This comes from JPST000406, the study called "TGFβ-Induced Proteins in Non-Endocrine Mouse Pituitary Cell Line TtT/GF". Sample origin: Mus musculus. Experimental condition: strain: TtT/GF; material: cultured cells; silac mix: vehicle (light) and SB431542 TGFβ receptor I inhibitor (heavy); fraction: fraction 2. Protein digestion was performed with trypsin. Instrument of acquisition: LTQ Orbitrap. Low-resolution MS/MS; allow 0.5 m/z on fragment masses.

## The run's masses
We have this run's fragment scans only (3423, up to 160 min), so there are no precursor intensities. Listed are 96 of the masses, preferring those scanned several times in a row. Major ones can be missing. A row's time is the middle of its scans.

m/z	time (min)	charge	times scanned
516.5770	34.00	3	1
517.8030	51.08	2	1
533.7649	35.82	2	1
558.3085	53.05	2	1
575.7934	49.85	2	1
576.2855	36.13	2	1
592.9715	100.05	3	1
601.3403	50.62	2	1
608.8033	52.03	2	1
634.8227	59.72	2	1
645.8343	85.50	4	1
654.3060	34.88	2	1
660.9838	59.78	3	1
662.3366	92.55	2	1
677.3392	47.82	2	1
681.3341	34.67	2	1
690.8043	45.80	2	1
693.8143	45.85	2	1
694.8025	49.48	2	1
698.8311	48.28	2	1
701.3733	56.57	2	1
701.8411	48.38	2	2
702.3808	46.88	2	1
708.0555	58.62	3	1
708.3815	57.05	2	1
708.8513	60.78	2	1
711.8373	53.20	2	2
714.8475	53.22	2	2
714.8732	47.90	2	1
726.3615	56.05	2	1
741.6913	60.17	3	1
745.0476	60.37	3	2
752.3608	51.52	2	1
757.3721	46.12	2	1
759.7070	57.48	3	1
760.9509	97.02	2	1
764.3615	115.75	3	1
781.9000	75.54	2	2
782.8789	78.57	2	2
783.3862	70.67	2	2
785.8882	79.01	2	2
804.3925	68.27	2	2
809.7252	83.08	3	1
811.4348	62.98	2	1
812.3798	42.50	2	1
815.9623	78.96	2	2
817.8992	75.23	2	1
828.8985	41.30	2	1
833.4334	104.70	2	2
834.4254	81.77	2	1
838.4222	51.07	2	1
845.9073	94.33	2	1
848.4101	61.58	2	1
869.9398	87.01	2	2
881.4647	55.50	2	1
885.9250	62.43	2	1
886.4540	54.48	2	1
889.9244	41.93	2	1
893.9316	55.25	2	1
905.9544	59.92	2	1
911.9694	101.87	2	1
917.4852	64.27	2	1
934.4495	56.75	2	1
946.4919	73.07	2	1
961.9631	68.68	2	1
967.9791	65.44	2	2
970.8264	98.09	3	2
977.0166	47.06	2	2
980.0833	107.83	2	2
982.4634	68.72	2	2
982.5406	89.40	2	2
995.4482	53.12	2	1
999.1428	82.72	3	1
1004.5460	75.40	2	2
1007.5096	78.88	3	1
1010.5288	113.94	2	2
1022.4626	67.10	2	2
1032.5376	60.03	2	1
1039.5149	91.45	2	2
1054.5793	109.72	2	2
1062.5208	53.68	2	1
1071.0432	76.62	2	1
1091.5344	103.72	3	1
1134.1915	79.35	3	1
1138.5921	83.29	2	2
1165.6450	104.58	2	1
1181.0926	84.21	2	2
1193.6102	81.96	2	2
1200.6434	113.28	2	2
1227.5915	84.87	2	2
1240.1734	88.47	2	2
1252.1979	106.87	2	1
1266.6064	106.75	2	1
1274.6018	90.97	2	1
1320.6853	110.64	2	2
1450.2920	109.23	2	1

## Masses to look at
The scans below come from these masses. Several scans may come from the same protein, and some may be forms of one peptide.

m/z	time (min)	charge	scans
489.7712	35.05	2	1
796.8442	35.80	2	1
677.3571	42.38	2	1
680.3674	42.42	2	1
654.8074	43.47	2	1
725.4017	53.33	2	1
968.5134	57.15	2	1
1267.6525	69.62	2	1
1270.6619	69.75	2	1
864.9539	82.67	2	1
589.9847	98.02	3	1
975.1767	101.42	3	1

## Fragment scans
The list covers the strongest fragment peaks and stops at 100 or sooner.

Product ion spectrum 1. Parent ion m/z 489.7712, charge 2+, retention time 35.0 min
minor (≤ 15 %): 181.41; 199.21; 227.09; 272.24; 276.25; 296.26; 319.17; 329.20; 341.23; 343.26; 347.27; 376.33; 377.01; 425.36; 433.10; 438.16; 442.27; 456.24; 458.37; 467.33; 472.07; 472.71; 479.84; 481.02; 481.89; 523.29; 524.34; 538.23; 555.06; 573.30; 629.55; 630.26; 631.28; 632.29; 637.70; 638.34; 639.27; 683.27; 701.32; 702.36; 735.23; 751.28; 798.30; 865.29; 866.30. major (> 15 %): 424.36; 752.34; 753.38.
Matched peaks:
ion	m/z
y2 +DR[Label:13C(6)]	296.26
y3 +Q	424.36
y4 +V	523.29
y5 +D	638.34
y6 +N	752.34
b2 +IL	227.09
b3 +N	341.23
b4 +D	456.24
y6-NH3	735.23
a2	199.21
precursor-H2O++	481.02
y3 iso1	425.36
y4 iso1	524.34
y5 iso1	639.27
y6 iso1	753.38
Assignment: ILNDVQDR[Label:13C(6)]
Estimated probability: 0.99
Also possible: none found

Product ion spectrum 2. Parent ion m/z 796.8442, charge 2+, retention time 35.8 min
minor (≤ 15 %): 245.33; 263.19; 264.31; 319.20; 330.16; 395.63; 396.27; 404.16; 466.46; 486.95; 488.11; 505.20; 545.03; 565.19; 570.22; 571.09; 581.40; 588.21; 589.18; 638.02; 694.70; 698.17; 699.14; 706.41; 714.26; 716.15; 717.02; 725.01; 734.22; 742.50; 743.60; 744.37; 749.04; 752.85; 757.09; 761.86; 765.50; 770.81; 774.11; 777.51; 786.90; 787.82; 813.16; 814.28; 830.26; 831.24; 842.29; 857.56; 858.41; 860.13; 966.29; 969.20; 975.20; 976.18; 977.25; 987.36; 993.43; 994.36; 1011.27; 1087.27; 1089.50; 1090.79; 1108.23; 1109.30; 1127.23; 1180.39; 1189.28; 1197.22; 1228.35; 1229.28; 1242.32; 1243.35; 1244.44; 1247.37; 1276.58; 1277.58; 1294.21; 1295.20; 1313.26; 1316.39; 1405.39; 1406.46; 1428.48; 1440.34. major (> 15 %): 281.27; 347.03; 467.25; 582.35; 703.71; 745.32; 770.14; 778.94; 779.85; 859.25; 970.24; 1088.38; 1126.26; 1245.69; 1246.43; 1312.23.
Matched peaks:
ion	m/z
y2 +QK[Label:13C(6)]	281.27
y3 +D	396.27
y4 +A	467.25
y5 +D	582.35
y6 +Y	745.32
y7 +N	859.25
y8 +Q	987.36
y9 +T	1088.38
y10 +T	1189.28
y11 +G	1246.43
y12 +C[Carbamidomethyl]	1406.46
y12++	703.71
b2 +WC[Carbamidomethyl]	347.03
b3 +G	404.16
b4 +T	505.20
b6 +TQ	734.22
b8 +NY	1011.27
b9 +D	1126.26
b11 +AD	1312.23
b12 +Q	1440.34
y2-H2O	263.19
y5-NH3	565.19
y7-NH3	842.29
y8-NH3	970.24
y11-H2O	1228.35
b5-H2O	588.21
b6-H2O	716.15
b7-H2O	830.26
b7-NH3	831.24
b8-H2O	993.43
b8-NH3	994.36
b9-NH3	1109.30
b10-NH3	1180.39
b11-H2O	1294.21
precursor-H2O++	787.82
y7 iso1	860.13
y9 iso1	1089.50
b9 iso1	1127.23
y11-H2O iso1	1229.28
y11 iso1	1247.37
b11-H2O iso1	1295.20
b11 iso1	1313.26
Assignment: WC[Carbamidomethyl]GTTQNYDADQK[Label:13C(6)]
Estimated probability: 0.99
Also possible: none found

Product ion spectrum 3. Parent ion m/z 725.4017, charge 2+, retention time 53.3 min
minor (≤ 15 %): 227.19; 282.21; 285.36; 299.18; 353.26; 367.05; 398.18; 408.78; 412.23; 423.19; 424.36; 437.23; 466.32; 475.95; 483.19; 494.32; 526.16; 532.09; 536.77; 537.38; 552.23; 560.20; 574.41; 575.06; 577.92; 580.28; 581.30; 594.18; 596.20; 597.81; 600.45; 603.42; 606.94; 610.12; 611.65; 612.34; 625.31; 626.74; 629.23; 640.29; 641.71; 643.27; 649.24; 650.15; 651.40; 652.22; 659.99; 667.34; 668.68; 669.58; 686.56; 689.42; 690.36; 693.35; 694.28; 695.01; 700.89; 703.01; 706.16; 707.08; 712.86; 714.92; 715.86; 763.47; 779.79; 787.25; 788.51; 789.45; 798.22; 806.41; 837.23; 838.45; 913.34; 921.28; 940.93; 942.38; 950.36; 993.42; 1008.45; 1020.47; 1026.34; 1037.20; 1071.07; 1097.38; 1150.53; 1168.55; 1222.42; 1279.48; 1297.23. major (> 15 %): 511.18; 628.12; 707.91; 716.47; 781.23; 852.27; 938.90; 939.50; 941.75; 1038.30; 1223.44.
Matched peaks:
ion	m/z
y2 +EK[Label:13C(6)]	282.21
y3 +A	353.26
y4 +A	424.36
y5 +L	537.38
y6 +D	652.22
y7 +E	781.23
y8 +A	852.27
y9 +S	939.50
y10 +V	1038.30
y12 +GQ	1223.44
y13++ +L	668.68
b2 +LL	227.19
b4 +GQ	412.23
b5 +V	511.18
b8 +SAE	798.22
b9 +D	913.34
b10 +L	1026.34
b11 +A	1097.38
b12 +A	1168.55
y9-H2O	921.28
y10-H2O	1020.47
y12-H2O++	603.42
b5-NH3	494.32
b6-H2O	580.28
b7-H2O	651.40
b10-H2O	1008.45
b12-H2O	1150.53
b13-H2O	1279.48
a5	483.19
precursor-H2O++	716.47
Assignment: LLGQVSAEDLAAEK[Label:13C(6)]
Estimated probability: 0.99
Also possible: none found

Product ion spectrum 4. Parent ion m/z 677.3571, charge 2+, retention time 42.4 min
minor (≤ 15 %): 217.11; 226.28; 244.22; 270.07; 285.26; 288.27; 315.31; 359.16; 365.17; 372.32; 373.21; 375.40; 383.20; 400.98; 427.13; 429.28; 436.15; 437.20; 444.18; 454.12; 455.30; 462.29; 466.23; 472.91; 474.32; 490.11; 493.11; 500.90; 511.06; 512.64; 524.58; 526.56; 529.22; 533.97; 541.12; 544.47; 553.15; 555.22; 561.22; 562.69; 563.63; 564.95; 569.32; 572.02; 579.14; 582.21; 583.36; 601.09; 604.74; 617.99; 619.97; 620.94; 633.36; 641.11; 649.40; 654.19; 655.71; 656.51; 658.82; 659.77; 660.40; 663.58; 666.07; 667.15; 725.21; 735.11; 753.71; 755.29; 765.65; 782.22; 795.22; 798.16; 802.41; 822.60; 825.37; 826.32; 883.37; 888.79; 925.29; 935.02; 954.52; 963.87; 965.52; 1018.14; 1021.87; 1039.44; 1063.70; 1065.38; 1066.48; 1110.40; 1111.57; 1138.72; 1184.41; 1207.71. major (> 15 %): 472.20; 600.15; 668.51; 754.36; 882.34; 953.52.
Matched peaks:
ion	m/z
y2 +PK	244.22
y3 +A	315.31
y4 +N	429.28
y7 +PLD	754.36
y8 +A	825.37
y9 +G	882.34
y10 +A	953.52
y11 +L	1066.48
b2 +SE	217.11
b3 +A	288.27
b5 +LA	472.20
b6 +G	529.22
b7 +A	600.15
b12	1110.40
b3-H2O	270.07
b4-H2O	383.20
b5-H2O	454.12
b6-H2O	511.06
b7-H2O	582.21
a5	444.18
precursor-H2O++	668.51
b5-H2O iso1	455.30
b7-H2O iso1	583.36
b7 iso1	601.09
y7 iso1	755.29
y8 iso1	826.32
y9 iso1	883.37
y10 iso1	954.52
b12 iso1	1111.57
Assignment: SEALAGAPLDNAPK
Estimated probability: 0.99
Also possible: none found

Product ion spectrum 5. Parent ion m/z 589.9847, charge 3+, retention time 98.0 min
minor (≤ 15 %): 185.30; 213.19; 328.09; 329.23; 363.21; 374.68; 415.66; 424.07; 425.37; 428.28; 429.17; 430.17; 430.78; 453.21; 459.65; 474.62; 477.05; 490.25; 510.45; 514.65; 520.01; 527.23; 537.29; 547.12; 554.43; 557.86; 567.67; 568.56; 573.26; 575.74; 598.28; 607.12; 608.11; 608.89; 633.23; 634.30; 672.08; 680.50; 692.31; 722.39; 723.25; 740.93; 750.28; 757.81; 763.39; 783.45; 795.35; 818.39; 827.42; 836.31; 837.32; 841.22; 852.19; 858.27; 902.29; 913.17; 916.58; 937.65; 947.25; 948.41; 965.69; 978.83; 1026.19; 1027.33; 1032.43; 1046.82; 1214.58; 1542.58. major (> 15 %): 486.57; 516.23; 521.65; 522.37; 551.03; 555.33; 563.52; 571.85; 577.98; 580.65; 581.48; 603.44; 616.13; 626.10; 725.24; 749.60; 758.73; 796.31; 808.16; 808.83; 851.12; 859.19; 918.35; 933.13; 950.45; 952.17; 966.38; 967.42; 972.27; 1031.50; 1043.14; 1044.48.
Matched peaks:
ion	m/z
y4	424.07
y6 +AM	626.10
y7 +V	725.24
y7++	363.21
y8 +A	796.31
y12++	633.23
y14++ +EM	763.39
b5	616.13
b7 +NE	859.19
b8 +L	972.27
b8++	486.57
b9++ +A	522.37
b10++ +V	571.85
b11++ +A	607.12
b13++ +MT	723.25
b14++ +A	758.73
b15++ +V	808.16
y11-H2O++	567.67
b7-H2O	841.22
b14-H2O++	749.60
Assignment: LEEMINELAVAMTAVK[Label:13C(6)]
Estimated probability: 0.99
Also possible: none found

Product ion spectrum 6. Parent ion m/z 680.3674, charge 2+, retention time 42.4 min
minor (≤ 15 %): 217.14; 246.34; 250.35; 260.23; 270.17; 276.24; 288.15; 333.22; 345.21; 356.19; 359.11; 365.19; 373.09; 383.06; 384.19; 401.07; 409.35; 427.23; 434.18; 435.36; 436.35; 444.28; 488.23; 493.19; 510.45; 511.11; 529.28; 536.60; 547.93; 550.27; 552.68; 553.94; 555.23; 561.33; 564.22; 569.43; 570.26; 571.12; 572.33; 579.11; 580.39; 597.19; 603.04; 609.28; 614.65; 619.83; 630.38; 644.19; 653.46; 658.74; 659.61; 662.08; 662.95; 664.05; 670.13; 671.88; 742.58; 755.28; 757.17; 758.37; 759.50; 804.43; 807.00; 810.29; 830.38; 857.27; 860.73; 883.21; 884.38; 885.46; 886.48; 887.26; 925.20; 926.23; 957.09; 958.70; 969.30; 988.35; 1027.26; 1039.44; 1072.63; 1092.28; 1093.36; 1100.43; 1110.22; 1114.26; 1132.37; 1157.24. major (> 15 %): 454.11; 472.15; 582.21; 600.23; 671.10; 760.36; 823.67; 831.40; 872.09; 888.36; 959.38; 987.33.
Compared with scan 4, this peptide measures about 6.02 Da heavier. Shared peaks include that scan's b2, b3, b5, b6, b7 and b12. Moved by the same mass: that scan's y7 to 760.36, y8 to 831.40, y9 to 888.36, y10 to 959.38, y11 to 1072.63.
Matched peaks:
ion	m/z
y5	550.27
y7 +PL	760.36
y8 +A	831.40
y9 +G	888.36
y10 +A	959.38
y11 +L	1072.63
y12++ +A	572.33
b2 +SE	217.14
b3 +A	288.15
b4 +L	401.07
b5 +A	472.15
b6 +G	529.28
b7 +A	600.23
b9 +PL	810.29
b11 +DN	1039.44
b12 +A	1110.22
b3-H2O	270.17
b4-H2O	383.06
b5-H2O	454.11
b6-H2O	511.11
b7-H2O	582.21
b12-NH3	1093.36
a4	373.09
a5	444.28
precursor-H2O++	671.10
Assignment: SEALAGAPLDNAPK[Label:13C(6)]
Estimated probability: 0.99
Also possible: none found

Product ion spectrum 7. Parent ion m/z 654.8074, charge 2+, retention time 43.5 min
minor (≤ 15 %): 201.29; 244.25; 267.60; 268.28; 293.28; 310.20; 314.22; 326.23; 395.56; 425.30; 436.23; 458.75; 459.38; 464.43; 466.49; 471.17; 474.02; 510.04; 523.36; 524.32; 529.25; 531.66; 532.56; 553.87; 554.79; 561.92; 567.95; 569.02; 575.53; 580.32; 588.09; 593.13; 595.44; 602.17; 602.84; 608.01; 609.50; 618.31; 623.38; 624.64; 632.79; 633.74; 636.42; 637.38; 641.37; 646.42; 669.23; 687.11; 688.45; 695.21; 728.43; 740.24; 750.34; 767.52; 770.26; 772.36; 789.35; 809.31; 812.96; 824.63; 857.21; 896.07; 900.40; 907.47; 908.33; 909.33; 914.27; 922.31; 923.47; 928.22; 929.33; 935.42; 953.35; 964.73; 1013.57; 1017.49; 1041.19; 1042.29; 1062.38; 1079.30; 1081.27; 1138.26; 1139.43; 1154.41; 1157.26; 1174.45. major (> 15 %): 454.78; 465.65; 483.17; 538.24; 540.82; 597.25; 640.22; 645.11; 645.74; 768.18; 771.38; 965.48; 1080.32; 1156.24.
Matched peaks:
ion	m/z
y5	640.22
y6 +M	771.38
y7 +H	908.33
y7++	454.78
y8 +G	965.48
y8++	483.17
y9 +D	1080.32
y9++	540.82
y10++ +I	597.25
b5	538.24
b6 +M	669.23
b7 +V	768.18
b8 +C[Carbamidomethyl]	928.22
b9 +L	1041.19
b10 +D	1156.24
y9-H2O	1062.38
y9-H2O++	531.66
y10-H2O++	588.09
b7-H2O	750.34
b10-H2O	1138.26
precursor-H2O++	645.74
y5 iso1	641.37
y6 iso1	772.36
y7 iso1	909.33
b8 iso1	929.33
b9 iso1	1042.29
y9 iso1	1081.27
b10-H2O iso1	1139.43
b10 iso1	1157.26
Assignment: DIDGHMVC[Carbamidomethyl]LDK[Label:13C(6)]
Estimated probability: 0.99
Also possible: none found

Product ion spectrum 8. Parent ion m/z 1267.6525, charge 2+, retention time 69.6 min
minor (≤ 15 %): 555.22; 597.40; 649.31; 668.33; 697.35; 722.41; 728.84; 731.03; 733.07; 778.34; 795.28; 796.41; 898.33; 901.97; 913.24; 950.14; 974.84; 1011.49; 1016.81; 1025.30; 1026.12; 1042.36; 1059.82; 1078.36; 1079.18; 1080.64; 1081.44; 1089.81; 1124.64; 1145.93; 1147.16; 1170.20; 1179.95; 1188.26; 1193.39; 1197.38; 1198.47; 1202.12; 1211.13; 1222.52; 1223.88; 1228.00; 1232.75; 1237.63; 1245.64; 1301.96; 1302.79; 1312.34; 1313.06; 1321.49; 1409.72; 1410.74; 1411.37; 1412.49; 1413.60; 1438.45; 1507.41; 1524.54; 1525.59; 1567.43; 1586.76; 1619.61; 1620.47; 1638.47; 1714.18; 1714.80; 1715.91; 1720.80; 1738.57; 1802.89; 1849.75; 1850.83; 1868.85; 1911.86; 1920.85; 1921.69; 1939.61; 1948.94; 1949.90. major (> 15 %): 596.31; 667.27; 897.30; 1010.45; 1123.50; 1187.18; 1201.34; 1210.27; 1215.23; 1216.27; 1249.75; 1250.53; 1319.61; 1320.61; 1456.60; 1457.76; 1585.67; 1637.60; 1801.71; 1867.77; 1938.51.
Matched peaks:
ion	m/z
y5	596.31
y6 +A	667.27
y7 +E	796.41
y8 +T	897.30
y9 +L	1010.45
y10 +L	1123.50
y11 +V	1222.52
y12 +P	1319.61
y13 +H	1456.60
y13++	728.84
y14 +E	1585.67
y15 +E	1714.80
y16 +S	1801.71
y17 +F	1948.94
y17++	974.84
y20++ +LQT	1145.93
y21++ +Q	1210.27
b6	733.07
b9 +SEE	1078.36
b10 +H	1215.23
b11 +P	1312.34
b12 +V	1411.37
b13 +L	1524.54
b14 +L	1637.60
b15 +T	1738.57
b16 +E	1867.77
y7-H2O	778.34
b10-H2O	1197.38
b14-H2O	1619.61
b16-H2O	1849.75
b17-H2O	1920.85
y5 iso1	597.40
y6 iso1	668.33
y8 iso1	898.33
y9 iso1	1011.49
b9 iso1	1079.18
y10 iso1	1124.64
b10 iso1	1216.27
y12 iso1	1320.61
b12 iso1	1412.49
y13 iso1	1457.76
b13 iso1	1525.59
y14 iso1	1586.76
b14 iso1	1638.47
y15 iso1	1715.91
y16 iso1	1802.89
b16 iso1	1868.85
Assignment: DQLQTFSEEHPVLLTEAPLNPR
Estimated probability: 0.99
Also possible: none found

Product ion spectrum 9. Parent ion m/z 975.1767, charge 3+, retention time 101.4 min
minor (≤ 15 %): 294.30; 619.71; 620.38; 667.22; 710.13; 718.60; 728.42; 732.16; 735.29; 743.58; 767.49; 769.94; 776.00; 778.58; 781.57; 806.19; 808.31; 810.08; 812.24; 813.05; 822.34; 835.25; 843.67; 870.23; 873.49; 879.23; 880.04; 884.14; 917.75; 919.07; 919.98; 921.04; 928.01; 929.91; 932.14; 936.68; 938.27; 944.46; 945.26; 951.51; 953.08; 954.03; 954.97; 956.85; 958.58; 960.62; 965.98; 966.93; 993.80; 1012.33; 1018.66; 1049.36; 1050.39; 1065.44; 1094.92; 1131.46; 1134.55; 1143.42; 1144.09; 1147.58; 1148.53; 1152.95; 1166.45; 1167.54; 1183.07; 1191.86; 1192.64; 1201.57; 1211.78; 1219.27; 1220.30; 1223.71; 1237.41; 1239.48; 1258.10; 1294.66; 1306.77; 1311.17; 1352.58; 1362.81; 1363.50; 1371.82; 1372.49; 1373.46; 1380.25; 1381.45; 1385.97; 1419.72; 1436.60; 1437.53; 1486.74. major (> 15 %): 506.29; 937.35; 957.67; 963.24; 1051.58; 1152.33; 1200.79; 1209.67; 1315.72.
Matched peaks:
ion	m/z
y2 +LR[Label:13C(6)]	294.30
y4 +PD	506.29
y5 +N	620.38
y6 +D	735.29
y7 +S	822.34
y8 +D	937.35
y9 +Q	1065.44
y10 +T	1166.45
y11 +A	1237.41
y14++ +LSL	776.00
b13	1486.74
b16++ +SLA	879.23
b17++ +T	929.91
b19++ +QD	1051.58
b21++ +SD	1152.33
b22++ +N	1209.67
b23++ +P	1258.10
b24++ +D	1315.72
b25++ +L	1372.49
b17-H2O++	921.04
b22-H2O++	1200.79
b24-H2O++	1306.77
y8 iso1	938.27
y10 iso1	1167.54
Assignment: K[Label:13C(6)]PSETQELVQQVLSLATQDSDNPDLR[Label:13C(6)]
Estimated probability: 0.99
Also possible: none found

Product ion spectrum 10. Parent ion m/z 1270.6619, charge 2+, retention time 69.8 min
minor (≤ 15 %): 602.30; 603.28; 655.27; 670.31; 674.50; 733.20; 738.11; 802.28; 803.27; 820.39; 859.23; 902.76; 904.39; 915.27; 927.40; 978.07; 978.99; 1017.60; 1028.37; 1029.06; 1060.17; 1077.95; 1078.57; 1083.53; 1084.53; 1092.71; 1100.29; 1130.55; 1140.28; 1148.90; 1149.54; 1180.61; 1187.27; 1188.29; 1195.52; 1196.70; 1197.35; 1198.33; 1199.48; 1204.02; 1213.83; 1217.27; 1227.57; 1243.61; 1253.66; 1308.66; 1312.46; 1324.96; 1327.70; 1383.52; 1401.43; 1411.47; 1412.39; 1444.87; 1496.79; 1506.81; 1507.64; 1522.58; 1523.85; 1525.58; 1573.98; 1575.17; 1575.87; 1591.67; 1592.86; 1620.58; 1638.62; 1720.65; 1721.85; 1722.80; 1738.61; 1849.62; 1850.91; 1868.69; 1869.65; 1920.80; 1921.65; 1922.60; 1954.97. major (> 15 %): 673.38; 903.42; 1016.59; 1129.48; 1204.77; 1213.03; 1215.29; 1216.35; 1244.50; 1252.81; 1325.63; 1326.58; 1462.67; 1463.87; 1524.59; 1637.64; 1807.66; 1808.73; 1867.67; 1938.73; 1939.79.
Compared with scan 8, this peptide measures about 6.02 Da heavier. The peaks in common include scan 8's b6, b10, b11, b12, b13, b14, b15 and b16. Moved by the same mass: scan 8's y5 to 602.30, y6 to 673.38, y8 to 903.42, y9 to 1016.59, y10 to 1129.48.
Matched peaks:
ion	m/z
y5	602.30
y6 +A	673.38
y8 +TE	903.42
y9 +L	1016.59
y10 +L	1129.48
y12 +PV	1325.63
y13 +H	1462.67
y14 +E	1591.67
y16 +SE	1807.66
y17 +F	1954.97
y18++ +T	1028.37
y21++ +QLQ	1213.03
b6	733.20
b7 +S	820.39
b10 +EEH	1215.29
b11 +P	1312.46
b12 +V	1411.47
b13 +L	1524.59
b14 +L	1637.64
b15 +T	1738.61
b16 +E	1867.67
b17 +A	1938.73
y6-H2O	655.27
y12-NH3	1308.66
y19-H2O++	1083.53
y21-H2O++	1204.02
b9-H2O	1060.17
b10-H2O	1197.35
b10-NH3	1198.33
b13-NH3	1507.64
b14-NH3	1620.58
b16-H2O	1849.62
b17-H2O	1920.80
a10	1187.27
a12	1383.52
y7 or b7-H2O	802.28
y15 or b15-H2O	1720.65
y5 iso1	603.28
y6 iso1	674.50
y8 iso1	904.39
y9 iso1	1017.60
y10 iso1	1130.55
b10-NH3 iso1	1199.48
b10 iso1	1216.35
y12 iso1	1326.58
b12 iso1	1412.39
y13 iso1	1463.87
b13 iso1	1525.58
y14 iso1	1592.86
b14 iso1	1638.62
y16 iso1	1808.73
b16 iso1	1868.69
b17 iso1	1939.79
Assignment: DQLQTFSEEHPVLLTEAPLNPR[Label:13C(6)]
Estimated probability: 0.99
Also possible: none found

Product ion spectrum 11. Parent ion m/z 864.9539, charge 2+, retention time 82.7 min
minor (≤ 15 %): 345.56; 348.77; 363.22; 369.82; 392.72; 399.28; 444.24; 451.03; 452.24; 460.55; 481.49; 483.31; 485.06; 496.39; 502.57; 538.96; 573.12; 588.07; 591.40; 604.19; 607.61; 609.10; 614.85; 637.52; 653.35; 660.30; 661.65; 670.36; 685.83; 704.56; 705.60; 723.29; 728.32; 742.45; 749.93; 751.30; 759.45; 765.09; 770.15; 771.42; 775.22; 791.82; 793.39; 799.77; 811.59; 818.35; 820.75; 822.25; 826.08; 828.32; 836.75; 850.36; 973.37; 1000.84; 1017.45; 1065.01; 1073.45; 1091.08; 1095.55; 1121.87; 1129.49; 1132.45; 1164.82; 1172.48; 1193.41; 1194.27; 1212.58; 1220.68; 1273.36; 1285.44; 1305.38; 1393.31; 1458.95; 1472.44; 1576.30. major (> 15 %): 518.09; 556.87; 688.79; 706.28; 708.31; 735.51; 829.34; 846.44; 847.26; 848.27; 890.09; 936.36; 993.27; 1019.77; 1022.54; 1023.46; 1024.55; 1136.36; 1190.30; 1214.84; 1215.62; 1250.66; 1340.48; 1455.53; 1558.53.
Matched peaks:
ion	m/z
y5	538.96
y7 +LV	751.30
y9 +GQ	936.36
y10 +S	1023.46
y11 +I	1136.36
y12 +G	1193.41
y13 +F	1340.48
y14 +D	1455.53
y14++	728.32
b6	706.28
b8 +SG	850.36
b11 +QLV	1190.30
b12 +D	1305.38
y12-H2O++	588.07
y13-H2O++	661.65
b4-H2O	518.09
b7-H2O	775.22
b15-H2O	1558.53
a7	765.09
y10 iso1	1024.55
Assignment: LC[Carbamidomethyl]DFGISGQLVDSIAK[Label:13C(6)]
Estimated probability: 0.99
Also possible: none found

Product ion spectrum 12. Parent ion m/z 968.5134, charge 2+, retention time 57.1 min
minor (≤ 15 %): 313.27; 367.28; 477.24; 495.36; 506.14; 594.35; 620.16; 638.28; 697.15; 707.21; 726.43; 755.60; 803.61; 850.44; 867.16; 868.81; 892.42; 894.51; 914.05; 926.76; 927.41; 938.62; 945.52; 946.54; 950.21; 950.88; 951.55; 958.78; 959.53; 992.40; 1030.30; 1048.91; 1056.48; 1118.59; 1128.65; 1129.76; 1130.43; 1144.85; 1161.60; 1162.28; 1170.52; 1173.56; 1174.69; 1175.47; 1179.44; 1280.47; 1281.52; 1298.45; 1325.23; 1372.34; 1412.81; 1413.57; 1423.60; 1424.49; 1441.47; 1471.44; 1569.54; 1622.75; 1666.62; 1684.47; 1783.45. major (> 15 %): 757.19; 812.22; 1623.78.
Matched peaks:
ion	m/z
y5	594.35
y6 +Y	757.19
y8 +GI	927.41
y9 +E	1056.48
y10 +N	1170.52
y11 +Q	1298.45
y12 +D	1413.57
y14 +PL	1623.78
y14++	812.22
y15++ +I	868.81
b3 +QAI	313.27
b11	1179.44
b13 +YV	1441.47
b15 +QD	1684.47
y11-NH3	1281.52
b6-H2O	620.16
b9-NH3	992.40
b11-H2O	1161.60
b11-NH3	1162.28
b15-H2O	1666.62
Assignment: QAIPLDQNEGIYVQDVK[Label:13C(6)]
Estimated probability: 0.99
Also possible: none found

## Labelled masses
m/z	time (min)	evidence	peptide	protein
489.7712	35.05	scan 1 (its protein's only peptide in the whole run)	ILNDVQDR[Label:13C(6)]	Ddx39b (or a close relative) (rests on one peptide)
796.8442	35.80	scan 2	WC[Carbamidomethyl]GTTQNYDADQK[Label:13C(6)]	Fn1
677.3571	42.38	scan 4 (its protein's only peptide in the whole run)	SEALAGAPLDNAPK	Mrpl12 (rests on one peptide)
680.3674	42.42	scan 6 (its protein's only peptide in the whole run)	SEALAGAPLDNAPK[Label:13C(6)]	Mrpl12 (rests on one peptide)
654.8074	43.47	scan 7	DIDGHMVC[Carbamidomethyl]LDK[Label:13C(6)]	Gpx4
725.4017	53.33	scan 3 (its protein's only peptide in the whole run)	LLGQVSAEDLAAEK[Label:13C(6)]	Blvra (rests on one peptide)
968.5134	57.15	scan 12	QAIPLDQNEGIYVQDVK[Label:13C(6)]	Mvp
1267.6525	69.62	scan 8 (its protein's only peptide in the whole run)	DQLQTFSEEHPVLLTEAPLNPR	Actr1a (rests on one peptide)
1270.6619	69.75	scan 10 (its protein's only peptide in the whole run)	DQLQTFSEEHPVLLTEAPLNPR[Label:13C(6)]	Actr1a (rests on one peptide)
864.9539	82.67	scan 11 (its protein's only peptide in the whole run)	LC[Carbamidomethyl]DFGISGQLVDSIAK[Label:13C(6)]	Map2k4 (rests on one peptide)
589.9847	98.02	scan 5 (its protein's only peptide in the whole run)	LEEMINELAVAMTAVK[Label:13C(6)]	Tmed2 (rests on one peptide)
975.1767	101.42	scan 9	K[Label:13C(6)]PSETQELVQQVLSLATQDSDNPDLR[Label:13C(6)]	Ap2b1